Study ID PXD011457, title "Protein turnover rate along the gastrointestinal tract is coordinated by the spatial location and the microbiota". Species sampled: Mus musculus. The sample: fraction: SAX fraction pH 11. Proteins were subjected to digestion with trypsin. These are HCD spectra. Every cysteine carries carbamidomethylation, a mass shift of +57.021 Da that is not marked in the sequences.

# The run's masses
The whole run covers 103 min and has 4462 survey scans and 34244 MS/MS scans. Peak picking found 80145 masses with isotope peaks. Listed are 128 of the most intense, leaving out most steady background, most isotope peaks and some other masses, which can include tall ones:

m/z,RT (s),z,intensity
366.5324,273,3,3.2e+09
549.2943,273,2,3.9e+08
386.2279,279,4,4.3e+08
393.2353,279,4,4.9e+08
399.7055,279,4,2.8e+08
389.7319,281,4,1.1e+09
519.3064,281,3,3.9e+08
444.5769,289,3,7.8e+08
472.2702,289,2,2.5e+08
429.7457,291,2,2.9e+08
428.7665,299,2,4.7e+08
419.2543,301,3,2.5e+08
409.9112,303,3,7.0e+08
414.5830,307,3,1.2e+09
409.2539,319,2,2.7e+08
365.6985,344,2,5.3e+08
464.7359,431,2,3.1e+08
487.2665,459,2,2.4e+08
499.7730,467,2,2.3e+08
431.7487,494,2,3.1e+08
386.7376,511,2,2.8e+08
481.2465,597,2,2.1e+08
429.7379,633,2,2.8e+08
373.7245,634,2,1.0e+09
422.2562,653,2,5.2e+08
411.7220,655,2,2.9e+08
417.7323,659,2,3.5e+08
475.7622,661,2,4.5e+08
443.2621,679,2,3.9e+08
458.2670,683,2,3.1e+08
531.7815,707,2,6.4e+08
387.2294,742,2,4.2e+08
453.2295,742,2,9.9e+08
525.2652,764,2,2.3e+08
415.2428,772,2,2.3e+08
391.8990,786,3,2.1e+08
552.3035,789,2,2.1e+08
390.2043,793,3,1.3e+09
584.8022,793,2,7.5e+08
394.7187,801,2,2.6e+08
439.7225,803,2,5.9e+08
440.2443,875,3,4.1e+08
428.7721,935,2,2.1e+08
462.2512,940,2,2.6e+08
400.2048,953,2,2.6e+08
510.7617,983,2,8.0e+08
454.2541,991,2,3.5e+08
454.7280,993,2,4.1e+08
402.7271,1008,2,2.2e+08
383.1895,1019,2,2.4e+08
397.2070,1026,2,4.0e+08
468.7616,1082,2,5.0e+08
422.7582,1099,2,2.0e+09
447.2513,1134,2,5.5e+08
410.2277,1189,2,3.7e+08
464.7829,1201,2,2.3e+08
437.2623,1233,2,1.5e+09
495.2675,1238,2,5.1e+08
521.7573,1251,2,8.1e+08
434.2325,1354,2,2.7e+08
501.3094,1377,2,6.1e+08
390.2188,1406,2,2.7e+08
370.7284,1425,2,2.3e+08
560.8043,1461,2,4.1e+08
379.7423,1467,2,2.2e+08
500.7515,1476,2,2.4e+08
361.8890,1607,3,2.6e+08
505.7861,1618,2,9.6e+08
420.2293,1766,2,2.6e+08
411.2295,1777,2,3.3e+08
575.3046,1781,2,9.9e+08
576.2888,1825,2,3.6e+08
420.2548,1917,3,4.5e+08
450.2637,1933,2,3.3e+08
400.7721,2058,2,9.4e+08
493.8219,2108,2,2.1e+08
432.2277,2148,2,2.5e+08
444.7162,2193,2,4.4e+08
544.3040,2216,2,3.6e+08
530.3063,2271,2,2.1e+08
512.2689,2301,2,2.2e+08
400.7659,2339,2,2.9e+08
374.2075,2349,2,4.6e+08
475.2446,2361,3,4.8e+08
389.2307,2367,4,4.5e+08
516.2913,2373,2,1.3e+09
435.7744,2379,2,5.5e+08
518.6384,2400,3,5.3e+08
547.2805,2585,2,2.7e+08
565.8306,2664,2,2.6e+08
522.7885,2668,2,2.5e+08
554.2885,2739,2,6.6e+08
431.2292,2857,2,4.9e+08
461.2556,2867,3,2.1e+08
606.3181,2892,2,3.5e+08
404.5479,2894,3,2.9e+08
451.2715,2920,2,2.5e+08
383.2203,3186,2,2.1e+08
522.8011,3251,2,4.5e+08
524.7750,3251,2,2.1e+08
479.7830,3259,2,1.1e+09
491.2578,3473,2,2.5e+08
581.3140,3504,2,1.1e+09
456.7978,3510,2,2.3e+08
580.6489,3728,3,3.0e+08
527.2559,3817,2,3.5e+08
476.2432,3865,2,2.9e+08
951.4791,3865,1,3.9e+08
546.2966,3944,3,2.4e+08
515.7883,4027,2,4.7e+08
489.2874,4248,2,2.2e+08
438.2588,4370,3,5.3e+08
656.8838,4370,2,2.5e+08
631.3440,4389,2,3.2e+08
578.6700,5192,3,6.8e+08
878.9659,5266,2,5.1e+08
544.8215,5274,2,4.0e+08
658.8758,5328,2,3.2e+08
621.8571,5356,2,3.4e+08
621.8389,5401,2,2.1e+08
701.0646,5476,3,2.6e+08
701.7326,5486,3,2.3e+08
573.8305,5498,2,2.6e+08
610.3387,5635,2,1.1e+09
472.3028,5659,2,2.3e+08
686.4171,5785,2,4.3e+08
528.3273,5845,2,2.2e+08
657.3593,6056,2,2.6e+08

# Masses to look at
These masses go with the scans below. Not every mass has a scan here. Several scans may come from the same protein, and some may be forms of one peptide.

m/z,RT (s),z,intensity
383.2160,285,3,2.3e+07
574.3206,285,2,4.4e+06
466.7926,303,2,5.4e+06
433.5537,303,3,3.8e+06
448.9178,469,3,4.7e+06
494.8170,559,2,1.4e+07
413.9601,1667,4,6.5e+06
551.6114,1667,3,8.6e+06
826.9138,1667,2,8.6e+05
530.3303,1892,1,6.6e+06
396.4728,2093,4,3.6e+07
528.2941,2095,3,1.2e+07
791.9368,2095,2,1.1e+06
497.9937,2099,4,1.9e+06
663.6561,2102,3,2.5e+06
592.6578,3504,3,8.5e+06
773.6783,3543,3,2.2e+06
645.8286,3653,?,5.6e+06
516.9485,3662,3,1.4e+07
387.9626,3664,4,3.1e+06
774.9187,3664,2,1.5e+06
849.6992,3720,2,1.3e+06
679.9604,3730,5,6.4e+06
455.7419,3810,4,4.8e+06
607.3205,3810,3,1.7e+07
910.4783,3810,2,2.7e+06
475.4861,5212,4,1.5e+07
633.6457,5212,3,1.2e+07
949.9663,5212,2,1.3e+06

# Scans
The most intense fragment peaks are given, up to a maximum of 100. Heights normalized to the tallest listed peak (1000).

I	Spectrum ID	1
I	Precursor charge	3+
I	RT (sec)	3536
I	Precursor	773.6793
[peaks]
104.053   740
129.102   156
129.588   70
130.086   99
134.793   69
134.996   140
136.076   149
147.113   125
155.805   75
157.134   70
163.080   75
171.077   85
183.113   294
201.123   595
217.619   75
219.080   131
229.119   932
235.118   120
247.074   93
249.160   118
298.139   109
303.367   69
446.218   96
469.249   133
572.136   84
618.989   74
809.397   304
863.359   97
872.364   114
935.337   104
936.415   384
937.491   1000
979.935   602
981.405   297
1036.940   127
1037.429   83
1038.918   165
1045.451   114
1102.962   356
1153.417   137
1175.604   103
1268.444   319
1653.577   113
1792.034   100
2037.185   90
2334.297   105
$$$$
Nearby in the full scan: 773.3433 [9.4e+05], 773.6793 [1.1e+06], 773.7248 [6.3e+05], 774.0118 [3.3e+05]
Annotation: imm(M) at 104.053; y1-H2O at 129.102; y1-NH3 at 130.086; imm(Y) at 136.076; y1 at 147.113; a2 at 201.123; int. MS at 219.080; b2 at 229.119; int. DM at 247.074; y3-NH3 at 446.218; y7^2 at 469.249; y15^2 at 936.415; y7 at 937.491; y16^2 at 979.935; y17-NH3^2 at 1036.940; y17^2 at 1045.451; y18^2 at 1102.962
Call: IDMSSNNGCMRDPTLYRCK via the M+1 peak (prob. 90%)

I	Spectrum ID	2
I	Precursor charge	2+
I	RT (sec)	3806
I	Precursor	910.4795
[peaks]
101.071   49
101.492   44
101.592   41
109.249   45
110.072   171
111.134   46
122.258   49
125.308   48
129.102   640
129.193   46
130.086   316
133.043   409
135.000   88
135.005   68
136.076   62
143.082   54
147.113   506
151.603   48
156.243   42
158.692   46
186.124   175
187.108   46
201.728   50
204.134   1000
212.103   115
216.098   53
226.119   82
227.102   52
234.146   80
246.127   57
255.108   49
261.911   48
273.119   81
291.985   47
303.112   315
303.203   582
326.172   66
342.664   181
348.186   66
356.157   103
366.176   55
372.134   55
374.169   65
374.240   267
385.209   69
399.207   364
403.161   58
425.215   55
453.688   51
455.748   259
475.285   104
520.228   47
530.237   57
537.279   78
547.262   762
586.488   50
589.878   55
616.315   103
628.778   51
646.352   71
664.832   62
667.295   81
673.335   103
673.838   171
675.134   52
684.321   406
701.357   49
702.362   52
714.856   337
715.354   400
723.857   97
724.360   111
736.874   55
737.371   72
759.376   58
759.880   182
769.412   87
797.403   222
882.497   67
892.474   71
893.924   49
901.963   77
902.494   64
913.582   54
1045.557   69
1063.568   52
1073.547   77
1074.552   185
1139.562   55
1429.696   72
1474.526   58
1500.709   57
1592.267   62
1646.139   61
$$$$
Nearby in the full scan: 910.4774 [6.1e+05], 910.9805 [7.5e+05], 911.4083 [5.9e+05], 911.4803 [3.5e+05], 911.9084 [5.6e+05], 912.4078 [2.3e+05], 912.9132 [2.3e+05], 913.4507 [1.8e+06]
Annotation: a1 at 101.071; imm(H) at 110.072; y1-H2O at 129.102; y1-NH3 at 130.086; imm(Y) at 136.076; y1 at 147.113; y2-H2O at 186.124; y2-NH3 at 187.108; y2 at 204.134; int. NT at 216.098; int. TGN-H2O at 255.108; int. TGN at 273.119; y3 at 303.203; int. DHI at 366.176; int. TGNT at 374.169; y4 at 374.240; y5 at 475.285; b4-NH3 at 530.237; b8^2 at 537.279; b4 at 547.262; b10^2 at 616.315; y7 at 646.352; b5-NH3 at 667.295; b11^2 at 673.335; b5 at 684.321; b12-H2O^2 at 714.856; b12-H2O^2 M+1 at 715.354; b12^2 at 723.857; b12^2 M+1 at 724.360; b13^2 at 759.376; y14-NH3^2 at 759.880; a6 at 769.412; b6 at 797.403; b7-H2O at 892.474; parent-NH3^2 at 901.963; a8 at 1045.557; b8 at 1073.547; b12-NH3 at 1429.696; b13-NH3 at 1500.709
Call: QRFDHILYTGNTAVGK (prob. 99%)

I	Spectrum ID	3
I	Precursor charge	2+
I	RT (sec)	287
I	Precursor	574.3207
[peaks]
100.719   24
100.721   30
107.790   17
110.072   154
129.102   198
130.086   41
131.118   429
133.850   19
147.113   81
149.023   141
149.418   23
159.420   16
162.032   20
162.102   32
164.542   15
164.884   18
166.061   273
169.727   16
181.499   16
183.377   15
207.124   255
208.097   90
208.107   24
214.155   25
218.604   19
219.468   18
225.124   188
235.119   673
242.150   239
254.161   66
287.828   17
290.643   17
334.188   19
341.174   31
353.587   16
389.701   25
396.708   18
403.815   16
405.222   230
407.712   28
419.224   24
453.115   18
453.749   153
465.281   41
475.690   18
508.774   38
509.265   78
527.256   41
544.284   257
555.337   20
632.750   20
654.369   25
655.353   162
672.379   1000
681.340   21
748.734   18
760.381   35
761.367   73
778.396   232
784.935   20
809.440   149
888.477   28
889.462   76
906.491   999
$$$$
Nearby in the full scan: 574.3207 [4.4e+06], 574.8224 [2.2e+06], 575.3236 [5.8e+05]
Annotation: imm(H) at 110.072; y1-H2O at 129.102; y1-NH3 at 130.086; y1 at 147.113; int. PH-CO at 207.124; a2 at 214.155; b2-NH3 at 225.124; int. PH at 235.119; b2 at 242.150; int. PR at 254.161; y7-NH3^2 at 396.708; y7^2 at 405.222; y4 at 419.224; y8^2 at 453.749; y9-H2O^2 at 508.774; y9-NH3^2 at 509.265; y6-H2O at 654.369; y6-NH3 at 655.353; y6 at 672.379; y7 at 809.440; y8-H2O at 888.477; y8-NH3 at 889.462; y8 at 906.491
Call: IQPHPRTGNK (prob. 99%)

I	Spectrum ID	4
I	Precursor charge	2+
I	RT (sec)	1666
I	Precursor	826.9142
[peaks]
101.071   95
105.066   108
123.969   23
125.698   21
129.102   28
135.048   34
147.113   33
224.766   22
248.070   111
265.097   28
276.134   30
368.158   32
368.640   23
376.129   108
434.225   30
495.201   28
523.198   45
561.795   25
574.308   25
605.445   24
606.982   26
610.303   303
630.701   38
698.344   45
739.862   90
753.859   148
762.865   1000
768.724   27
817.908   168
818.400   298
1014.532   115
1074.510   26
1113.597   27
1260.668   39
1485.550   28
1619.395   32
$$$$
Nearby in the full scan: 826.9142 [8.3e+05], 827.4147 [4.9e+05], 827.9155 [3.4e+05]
Annotation: imm(Q) at 101.071; y1-H2O at 129.102; y1 at 147.113; b2 at 248.070; int. QF at 276.134; b3 at 376.129; y4 at 434.225; a4 at 495.201; b4 at 523.198; b10^2 at 610.303; b13^2 at 753.859; parent-H2O^2 at 817.908; parent-NH3^2 at 818.400; y9-NH3 at 1014.532; y10-NH3 at 1113.597; y11-NH3 at 1260.668
Call: SCQFVAVRRDTGEK (prob. 90%)

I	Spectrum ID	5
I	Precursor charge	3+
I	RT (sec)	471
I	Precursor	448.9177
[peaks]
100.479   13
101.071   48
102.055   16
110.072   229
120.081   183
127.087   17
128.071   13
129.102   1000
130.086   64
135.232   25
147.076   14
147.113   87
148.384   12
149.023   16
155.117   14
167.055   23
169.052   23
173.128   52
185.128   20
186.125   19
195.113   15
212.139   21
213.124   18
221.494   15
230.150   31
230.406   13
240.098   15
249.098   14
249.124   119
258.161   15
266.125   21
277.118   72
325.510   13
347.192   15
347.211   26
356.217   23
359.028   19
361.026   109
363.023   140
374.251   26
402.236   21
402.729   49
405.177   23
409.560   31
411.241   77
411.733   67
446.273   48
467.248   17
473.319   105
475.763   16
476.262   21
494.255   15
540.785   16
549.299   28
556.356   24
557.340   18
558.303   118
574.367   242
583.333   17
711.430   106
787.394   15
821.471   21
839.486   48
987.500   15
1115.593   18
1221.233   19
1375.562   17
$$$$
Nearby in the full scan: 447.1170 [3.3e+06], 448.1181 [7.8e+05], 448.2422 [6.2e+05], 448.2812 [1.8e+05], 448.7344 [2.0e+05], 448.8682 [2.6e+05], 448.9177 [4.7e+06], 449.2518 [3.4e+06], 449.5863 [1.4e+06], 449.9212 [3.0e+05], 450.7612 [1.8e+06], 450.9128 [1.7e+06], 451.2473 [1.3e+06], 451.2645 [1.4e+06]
Annotation: imm(Q) at 101.071; imm(E) at 102.055; imm(H) at 110.072; imm(F) at 120.081; y1-H2O at 129.102; y1-NH3 at 130.086; y1 at 147.113; b2-H2O at 212.139; b2-NH3 at 213.124; b2 at 230.150; int. FE-CO at 249.124; int. QH at 266.125; int. FE at 277.118; y6-H2O^2 at 347.211; y6^2 at 356.217; y3 at 374.251; int. FEQ at 405.177; y7-H2O^2 at 411.241; y7-NH3^2 at 411.733; y4 at 473.319; y8-H2O^2 at 475.763; y9-H2O^2 at 549.299; y5-H2O at 556.356; y5-NH3 at 557.340; y9^2 at 558.303; y5 at 574.367; y6 at 711.430; y7-H2O at 821.471; y7 at 839.486; y9 at 1115.593
Call: TKFEQHTVRAK (prob. 99%)

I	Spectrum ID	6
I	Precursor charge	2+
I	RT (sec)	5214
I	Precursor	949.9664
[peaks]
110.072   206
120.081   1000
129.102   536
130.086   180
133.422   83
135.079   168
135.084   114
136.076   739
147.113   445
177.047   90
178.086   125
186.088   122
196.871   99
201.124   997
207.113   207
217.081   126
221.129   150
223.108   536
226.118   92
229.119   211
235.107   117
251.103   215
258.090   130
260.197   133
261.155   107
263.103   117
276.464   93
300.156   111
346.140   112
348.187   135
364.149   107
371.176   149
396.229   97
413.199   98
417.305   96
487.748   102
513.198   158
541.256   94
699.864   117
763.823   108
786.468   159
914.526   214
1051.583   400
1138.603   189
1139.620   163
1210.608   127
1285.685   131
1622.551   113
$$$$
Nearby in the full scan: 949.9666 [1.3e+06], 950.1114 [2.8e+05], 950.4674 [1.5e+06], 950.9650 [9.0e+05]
Annotation: imm(H) at 110.072; imm(F) at 120.081; y1-H2O at 129.102; y1-NH3 at 130.086; imm(Y) at 136.076; y1 at 147.113; int. SF-CO at 207.113; int. DT at 217.081; a2 at 223.108; int. SF at 235.107; b2 at 251.103; int. PC at 258.090; y2 at 260.197; int. FD at 263.103; int. FDT-H2O at 346.140; int. FDT at 364.149; int. PCL at 371.176; b4 at 513.198; b12^2 at 763.823; y6 at 786.468; y7 at 914.526; y8 at 1051.583; y10 at 1285.685
Call: YSFDTFSHQRPCLLK (prob. 99%)

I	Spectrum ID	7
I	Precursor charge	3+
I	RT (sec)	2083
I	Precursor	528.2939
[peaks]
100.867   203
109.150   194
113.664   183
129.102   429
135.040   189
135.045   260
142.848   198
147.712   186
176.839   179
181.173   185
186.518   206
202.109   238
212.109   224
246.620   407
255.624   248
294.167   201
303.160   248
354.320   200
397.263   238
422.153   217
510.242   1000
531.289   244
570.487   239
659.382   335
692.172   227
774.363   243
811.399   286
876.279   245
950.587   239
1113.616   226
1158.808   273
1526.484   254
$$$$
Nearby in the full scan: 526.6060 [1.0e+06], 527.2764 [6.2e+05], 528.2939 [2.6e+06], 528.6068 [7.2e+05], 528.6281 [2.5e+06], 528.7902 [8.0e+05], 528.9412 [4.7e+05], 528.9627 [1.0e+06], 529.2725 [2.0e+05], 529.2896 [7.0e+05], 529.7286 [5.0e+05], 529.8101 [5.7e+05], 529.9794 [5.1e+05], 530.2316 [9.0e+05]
Annotation: y1-H2O at 129.102; b3^2 at 212.109; b4-H2O^2 at 246.620; b4^2 at 255.624; b2 at 294.167; b5-H2O^2 at 303.160; b4 at 510.242; y5 at 659.382; b7 at 811.399
Call: RHESLTSLNLERK (prob. 90%)

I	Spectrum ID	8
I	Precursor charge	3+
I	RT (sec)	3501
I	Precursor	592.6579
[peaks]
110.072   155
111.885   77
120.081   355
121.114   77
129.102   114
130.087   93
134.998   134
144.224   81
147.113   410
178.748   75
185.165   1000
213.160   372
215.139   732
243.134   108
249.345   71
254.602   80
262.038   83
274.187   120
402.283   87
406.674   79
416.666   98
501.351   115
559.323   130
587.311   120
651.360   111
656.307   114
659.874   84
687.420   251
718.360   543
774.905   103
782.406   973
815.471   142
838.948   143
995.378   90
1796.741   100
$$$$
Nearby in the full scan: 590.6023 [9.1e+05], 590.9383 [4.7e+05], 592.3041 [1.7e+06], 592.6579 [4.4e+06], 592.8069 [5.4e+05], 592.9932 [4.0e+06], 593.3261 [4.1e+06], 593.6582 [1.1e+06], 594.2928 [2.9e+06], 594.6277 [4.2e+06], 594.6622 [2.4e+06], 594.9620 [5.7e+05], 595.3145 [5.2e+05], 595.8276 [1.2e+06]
Annotation: imm(F) at 120.081; y1-H2O at 129.102; y1-NH3 at 130.087; y1 at 147.113; a2 at 185.165; b2 at 213.160; y3 at 402.283; y4 at 501.351; y11^2 at 651.360; y6 at 687.420; y13^2 at 782.406; y7 at 815.471; y14^2 at 838.948
Call: VLFDRVACQGEVVRK (prob. 99%)

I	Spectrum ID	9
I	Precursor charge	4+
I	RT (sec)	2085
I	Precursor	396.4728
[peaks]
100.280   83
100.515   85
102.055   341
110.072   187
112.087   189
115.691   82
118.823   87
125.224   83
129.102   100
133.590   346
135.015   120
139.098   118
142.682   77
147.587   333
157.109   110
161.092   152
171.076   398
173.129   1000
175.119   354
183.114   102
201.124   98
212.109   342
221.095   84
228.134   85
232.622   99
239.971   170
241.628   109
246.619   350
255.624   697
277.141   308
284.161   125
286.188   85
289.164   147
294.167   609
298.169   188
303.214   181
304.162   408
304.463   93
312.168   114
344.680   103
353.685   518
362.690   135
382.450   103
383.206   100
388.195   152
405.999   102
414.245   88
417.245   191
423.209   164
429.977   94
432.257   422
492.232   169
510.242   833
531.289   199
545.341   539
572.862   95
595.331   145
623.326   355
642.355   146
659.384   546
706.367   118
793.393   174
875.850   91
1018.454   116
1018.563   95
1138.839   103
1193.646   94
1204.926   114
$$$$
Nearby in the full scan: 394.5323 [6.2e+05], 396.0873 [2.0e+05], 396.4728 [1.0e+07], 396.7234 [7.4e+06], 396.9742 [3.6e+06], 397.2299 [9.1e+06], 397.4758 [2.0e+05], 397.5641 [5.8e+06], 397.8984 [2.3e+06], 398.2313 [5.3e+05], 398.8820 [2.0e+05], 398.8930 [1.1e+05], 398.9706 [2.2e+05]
Same neutral mass as scan 7, at another charge and at about the same time. Shared peaks include that scan's b2, b3^2, b4, b4^2 and y5.
Annotation: imm(E) at 102.055; imm(H) at 110.072; imm(R-NH3) at 112.087; y1-H2O at 129.102; b2^2 at 147.587; int. SL-CO at 173.129; int. SL-H2O at 183.114; int. SL at 201.124; b3^2 at 212.109; int. LN at 228.134; b4-H2O^2 at 246.619; b4^2 at 255.624; b2-NH3 at 277.141; y2-NH3 at 286.188; b2 at 294.167; y2 at 303.214; b5^2 at 312.168; b6-H2O^2 at 353.685; b6^2 at 362.690; y3-H2O at 414.245; b3 at 423.209; y3 at 432.257; b4-H2O at 492.232; b4 at 510.242; y4 at 545.341; a5 at 595.331; b5 at 623.326; y5-NH3 at 642.355; y5 at 659.384; b6-H2O at 706.367; b7-H2O at 793.393
Call: RHESLTSLNLERK (prob. 99%)

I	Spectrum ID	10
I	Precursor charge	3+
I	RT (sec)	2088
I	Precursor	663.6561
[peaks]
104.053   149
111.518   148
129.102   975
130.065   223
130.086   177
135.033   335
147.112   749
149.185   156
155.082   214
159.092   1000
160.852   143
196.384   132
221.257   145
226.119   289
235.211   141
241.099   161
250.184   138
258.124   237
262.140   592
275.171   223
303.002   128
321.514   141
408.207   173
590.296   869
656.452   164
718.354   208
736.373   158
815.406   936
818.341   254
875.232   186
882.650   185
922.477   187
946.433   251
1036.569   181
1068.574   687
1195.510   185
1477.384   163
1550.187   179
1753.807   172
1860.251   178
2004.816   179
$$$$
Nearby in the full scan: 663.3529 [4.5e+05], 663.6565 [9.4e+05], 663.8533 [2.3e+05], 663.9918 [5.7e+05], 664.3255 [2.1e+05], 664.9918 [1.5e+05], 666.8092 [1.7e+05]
Annotation: imm(M) at 104.053; y1-H2O at 129.102; y1-NH3 at 130.086; y1 at 147.112; int. PGA at 226.119; y3 at 275.171; y9^2 at 408.207; y6 at 590.296; y8 at 718.354; y9 at 815.406; b8 at 946.433; b17-H2O at 1753.807
Call: KMTARDQDVEPGAPSMGAK (prob. 90%)

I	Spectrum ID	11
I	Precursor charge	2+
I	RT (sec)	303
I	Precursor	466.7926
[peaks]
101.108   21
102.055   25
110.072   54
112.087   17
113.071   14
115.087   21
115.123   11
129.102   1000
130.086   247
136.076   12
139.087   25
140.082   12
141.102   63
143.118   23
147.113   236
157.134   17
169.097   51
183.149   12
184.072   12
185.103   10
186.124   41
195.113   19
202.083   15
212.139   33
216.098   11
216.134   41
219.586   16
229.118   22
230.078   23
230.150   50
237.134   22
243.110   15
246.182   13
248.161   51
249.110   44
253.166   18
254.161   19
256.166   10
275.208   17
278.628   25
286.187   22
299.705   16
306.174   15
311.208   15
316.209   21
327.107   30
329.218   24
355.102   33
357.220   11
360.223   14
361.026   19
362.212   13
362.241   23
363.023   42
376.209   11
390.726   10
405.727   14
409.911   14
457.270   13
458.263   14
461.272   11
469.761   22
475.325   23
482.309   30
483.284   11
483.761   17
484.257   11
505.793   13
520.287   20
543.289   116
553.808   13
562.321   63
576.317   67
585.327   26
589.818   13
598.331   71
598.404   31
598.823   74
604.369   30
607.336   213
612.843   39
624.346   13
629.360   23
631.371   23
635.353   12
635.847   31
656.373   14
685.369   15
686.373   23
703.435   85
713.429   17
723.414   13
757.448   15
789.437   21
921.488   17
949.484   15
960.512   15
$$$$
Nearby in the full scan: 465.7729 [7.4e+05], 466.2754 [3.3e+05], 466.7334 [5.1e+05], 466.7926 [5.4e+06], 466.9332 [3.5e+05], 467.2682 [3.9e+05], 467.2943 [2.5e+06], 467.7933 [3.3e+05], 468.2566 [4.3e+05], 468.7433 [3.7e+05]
Annotation: imm(K) at 101.108; imm(E) at 102.055; y1-H2O at 129.102; y1-NH3 at 130.086; y1 at 147.113; b2-H2O at 212.139; b2 at 230.150; y2 at 275.208; b3-H2O at 311.208; b3 at 329.218; y3 at 362.241; b4 at 458.263; y4 at 475.325; y5 at 604.369; y6 at 703.435
Call: TKVEISKK (prob. 99%)

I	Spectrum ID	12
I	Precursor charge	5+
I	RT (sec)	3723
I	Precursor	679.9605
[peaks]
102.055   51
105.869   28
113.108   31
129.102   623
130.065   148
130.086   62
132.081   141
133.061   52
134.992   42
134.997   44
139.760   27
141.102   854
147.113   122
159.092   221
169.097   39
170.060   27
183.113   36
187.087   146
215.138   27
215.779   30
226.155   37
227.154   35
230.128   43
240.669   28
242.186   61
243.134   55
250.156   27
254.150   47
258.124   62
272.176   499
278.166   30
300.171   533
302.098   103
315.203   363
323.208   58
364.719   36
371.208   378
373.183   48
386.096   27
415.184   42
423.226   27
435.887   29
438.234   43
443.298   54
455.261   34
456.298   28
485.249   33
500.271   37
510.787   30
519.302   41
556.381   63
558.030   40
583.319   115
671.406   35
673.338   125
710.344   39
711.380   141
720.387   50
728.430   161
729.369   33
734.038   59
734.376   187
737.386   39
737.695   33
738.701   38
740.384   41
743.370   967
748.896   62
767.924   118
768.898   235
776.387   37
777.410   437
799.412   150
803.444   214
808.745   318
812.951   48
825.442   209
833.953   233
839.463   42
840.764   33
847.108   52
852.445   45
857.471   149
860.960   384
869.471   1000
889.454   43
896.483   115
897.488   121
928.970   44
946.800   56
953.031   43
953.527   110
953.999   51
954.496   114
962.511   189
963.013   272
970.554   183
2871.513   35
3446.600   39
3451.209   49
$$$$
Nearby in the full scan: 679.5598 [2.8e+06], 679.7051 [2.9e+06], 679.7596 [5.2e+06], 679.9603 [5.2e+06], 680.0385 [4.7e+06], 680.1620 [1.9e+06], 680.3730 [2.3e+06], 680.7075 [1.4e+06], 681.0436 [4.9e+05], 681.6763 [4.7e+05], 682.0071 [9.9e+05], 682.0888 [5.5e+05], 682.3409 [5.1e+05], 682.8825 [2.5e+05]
Annotation: imm(E) at 102.055; y1-H2O at 129.102; y1-NH3 at 130.086; y1 at 147.113; int. EGD at 302.098; y3 at 315.203; y7^2 at 364.719; b3 at 373.183; int. IEGD at 415.184; y4 at 443.298; y5 at 556.381; b5 at 583.319; y6 at 671.406; y7 at 728.430; b19^3 at 743.370; b21^3 at 808.745; y8-H2O at 839.463; y8 at 857.471; b23^3 at 889.454; b25^3 at 946.800; y9-NH3 at 953.527; y9 at 970.554
Call: TDRPLPENPYHSRARPEPNPVIEGDLKPAK via the M+2 peak (prob. 90%)

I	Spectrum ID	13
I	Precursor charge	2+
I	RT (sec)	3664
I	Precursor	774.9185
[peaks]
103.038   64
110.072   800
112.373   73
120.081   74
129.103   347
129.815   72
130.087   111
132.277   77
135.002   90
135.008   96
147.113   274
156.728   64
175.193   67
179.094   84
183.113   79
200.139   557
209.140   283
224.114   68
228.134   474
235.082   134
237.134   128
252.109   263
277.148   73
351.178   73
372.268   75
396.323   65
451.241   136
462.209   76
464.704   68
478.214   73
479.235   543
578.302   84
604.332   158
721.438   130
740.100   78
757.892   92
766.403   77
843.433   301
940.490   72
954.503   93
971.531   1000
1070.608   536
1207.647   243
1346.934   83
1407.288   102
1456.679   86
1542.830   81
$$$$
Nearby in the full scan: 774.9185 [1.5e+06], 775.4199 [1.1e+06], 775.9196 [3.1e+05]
Annotation: imm(H) at 110.072; imm(F) at 120.081; y1-H2O at 129.103; y1-NH3 at 130.087; y1 at 147.113; a2 at 200.139; int. HV-CO at 209.140; int. NH-CO at 224.114; b2 at 228.134; int. HV at 237.134; int. NH at 252.109; int. NHV at 351.178; a4 at 451.241; b4-NH3 at 462.209; b4 at 479.235; b5 at 578.302; y10^2 at 604.332; y6 at 721.438; parent-NH3^2 at 766.403; y8-NH3 at 954.503; y8 at 971.531; y9 at 1070.608; y10 at 1207.647
Call: NLNHVSYGRLTFK (prob. 99%)

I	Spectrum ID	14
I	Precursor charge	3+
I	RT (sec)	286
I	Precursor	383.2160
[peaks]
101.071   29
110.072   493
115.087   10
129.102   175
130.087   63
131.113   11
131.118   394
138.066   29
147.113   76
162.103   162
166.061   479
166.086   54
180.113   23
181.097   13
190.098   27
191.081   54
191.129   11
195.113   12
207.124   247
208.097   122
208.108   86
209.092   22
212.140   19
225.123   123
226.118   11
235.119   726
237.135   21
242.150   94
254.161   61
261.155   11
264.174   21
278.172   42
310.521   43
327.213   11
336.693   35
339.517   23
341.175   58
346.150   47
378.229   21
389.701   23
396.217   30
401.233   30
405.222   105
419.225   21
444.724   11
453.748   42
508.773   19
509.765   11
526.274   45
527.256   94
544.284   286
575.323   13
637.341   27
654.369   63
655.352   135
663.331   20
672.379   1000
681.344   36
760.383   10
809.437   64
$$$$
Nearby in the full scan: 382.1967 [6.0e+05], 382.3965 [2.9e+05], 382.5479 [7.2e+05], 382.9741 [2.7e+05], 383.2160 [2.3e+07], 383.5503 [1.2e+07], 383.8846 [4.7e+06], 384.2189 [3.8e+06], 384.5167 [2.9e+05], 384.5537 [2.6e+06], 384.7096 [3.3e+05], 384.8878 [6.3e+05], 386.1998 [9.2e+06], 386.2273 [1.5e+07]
The same neutral mass as scan 3, in a different charge state and at about the same time. Recurring here: that scan's b2, y1, y4, y6, y7, y7^2 and y8^2.
Annotation: imm(Q) at 101.071; imm(H) at 110.072; y1-H2O at 129.102; y1-NH3 at 130.087; y1 at 147.113; b2-NH3 at 225.123; b2 at 242.150; y2 at 261.155; y6^2 at 336.693; y7-H2O^2 at 396.217; y7^2 at 405.222; y4 at 419.225; y8^2 at 453.748; y9-H2O^2 at 508.773; int. PRTGN at 526.274; y5 at 575.323; y6-H2O at 654.369; y6-NH3 at 655.352; y6 at 672.379; y7 at 809.437
Call: IQPHPRTGNK (prob. 99%)

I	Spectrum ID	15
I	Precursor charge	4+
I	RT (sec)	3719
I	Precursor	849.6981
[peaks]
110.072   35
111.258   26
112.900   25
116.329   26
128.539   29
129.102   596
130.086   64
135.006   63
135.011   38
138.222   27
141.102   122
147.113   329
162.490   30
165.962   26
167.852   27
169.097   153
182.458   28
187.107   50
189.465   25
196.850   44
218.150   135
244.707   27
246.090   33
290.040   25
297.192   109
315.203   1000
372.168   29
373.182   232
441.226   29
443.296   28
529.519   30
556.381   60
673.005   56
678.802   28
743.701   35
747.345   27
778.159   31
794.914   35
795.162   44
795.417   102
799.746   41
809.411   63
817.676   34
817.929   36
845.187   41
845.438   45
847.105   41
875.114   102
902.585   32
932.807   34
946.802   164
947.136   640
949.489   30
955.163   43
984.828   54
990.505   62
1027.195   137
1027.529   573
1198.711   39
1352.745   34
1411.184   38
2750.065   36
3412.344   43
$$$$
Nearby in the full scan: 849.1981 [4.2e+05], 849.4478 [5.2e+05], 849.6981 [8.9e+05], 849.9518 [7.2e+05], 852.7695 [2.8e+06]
Annotation: imm(H) at 110.072; y1-H2O at 129.102; y1-NH3 at 130.086; y1 at 147.113; y2 at 218.150; y3-H2O at 297.192; y3 at 315.203; b3 at 373.182; y4 at 443.296; y5 at 556.381; b17^3 at 673.005; b7 at 809.411; b25^3 at 946.802; b25^3 M+1 at 947.136; b27^3 at 1027.195; b27^3 M+1 at 1027.529; b25-NH3^2 at 1411.184
Call: TDRPLPENPYHSRARPEPNPVIEGDLKPAK via the M+2 peak (prob. 90%)

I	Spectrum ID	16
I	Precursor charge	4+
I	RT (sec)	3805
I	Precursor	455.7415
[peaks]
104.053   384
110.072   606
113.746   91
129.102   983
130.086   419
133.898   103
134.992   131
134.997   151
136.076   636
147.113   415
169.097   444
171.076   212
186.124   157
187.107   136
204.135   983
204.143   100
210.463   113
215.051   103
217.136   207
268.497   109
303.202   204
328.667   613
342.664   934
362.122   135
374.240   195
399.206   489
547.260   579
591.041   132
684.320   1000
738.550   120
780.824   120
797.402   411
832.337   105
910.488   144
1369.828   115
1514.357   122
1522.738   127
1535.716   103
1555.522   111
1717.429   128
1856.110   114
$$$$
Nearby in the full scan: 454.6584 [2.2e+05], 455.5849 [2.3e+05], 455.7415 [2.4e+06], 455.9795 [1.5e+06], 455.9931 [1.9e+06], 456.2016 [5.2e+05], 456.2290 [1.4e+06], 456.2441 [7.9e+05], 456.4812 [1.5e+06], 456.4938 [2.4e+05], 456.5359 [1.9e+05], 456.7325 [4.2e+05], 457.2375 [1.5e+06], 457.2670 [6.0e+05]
Same neutral mass as scan 2, at another charge and at about the same time. Recurring here: that scan's b4, b5, b6, y1, y2, y3 and y4.
Annotation: imm(H) at 110.072; y1-H2O at 129.102; y1-NH3 at 130.086; imm(Y) at 136.076; y1 at 147.113; y2-H2O at 186.124; y2-NH3 at 187.107; y2 at 204.135; y3 at 303.202; b5^2 at 342.664; y4 at 374.240; b6^2 at 399.206; b4 at 547.260; b5 at 684.320; b6 at 797.402; b7 at 910.488
Call: QRFDHILYTGNTAVGK (prob. 99%)

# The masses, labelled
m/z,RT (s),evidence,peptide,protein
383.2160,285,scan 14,IQPHPRTGNK,Eprs1
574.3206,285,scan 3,IQPHPRTGNK,Eprs1
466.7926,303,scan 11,TKVEISKK,Eprs1
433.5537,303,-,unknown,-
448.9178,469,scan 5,TKFEQHTVRAK,Mfn2
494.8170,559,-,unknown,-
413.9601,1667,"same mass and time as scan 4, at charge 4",SCQFVAVRRDTGEK,Eprs1
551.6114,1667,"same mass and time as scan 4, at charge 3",SCQFVAVRRDTGEK,Eprs1
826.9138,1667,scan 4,SCQFVAVRRDTGEK,Eprs1
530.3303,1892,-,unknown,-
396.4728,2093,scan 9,RHESLTSLNLERK,Fam162a
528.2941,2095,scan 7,RHESLTSLNLERK,Fam162a
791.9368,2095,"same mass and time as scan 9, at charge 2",RHESLTSLNLERK,Fam162a
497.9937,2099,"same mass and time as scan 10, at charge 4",KMTARDQDVEPGAPSMGAK,Eprs1
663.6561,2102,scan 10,KMTARDQDVEPGAPSMGAK,Eprs1
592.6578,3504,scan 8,VLFDRVACQGEVVRK,Eprs1
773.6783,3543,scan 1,IDMSSNNGCMRDPTLYRCK via the M+1 peak,Eprs1
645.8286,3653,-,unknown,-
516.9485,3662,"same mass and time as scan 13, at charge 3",NLNHVSYGRLTFK,Glud1
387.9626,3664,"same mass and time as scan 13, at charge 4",NLNHVSYGRLTFK,Glud1
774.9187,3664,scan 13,NLNHVSYGRLTFK,Glud1
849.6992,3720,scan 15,TDRPLPENPYHSRARPEPNPVIEGDLKPAK via the M+2 peak,Ndufa8
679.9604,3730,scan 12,TDRPLPENPYHSRARPEPNPVIEGDLKPAK via the M+2 peak,Ndufa8
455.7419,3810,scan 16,QRFDHILYTGNTAVGK,Aldh3a2
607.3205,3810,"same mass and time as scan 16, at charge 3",QRFDHILYTGNTAVGK,Aldh3a2
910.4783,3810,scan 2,QRFDHILYTGNTAVGK,Aldh3a2
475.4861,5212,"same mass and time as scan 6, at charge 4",YSFDTFSHQRPCLLK,Aldh3a2
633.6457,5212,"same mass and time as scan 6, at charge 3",YSFDTFSHQRPCLLK,Aldh3a2
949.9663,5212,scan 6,YSFDTFSHQRPCLLK,Aldh3a2

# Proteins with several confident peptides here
- Scans 1, 3, 4, 8, 10, 11 and 14: 6 peptides of Bifunctional glutamate/proline--tRNA ligase (Eprs1, Q8CGC7). These scans cover residues 342-370, 719-726, 903-917, 1376-1389 and 1459-1477 of its 1512 residues.
- Scans 2, 6 and 16: 2 peptides of Aldehyde dehydrogenase family 3 member A2 (Aldh3a2, P47740). These scans cover residues 176-191 and 414-428 of its 484 residues.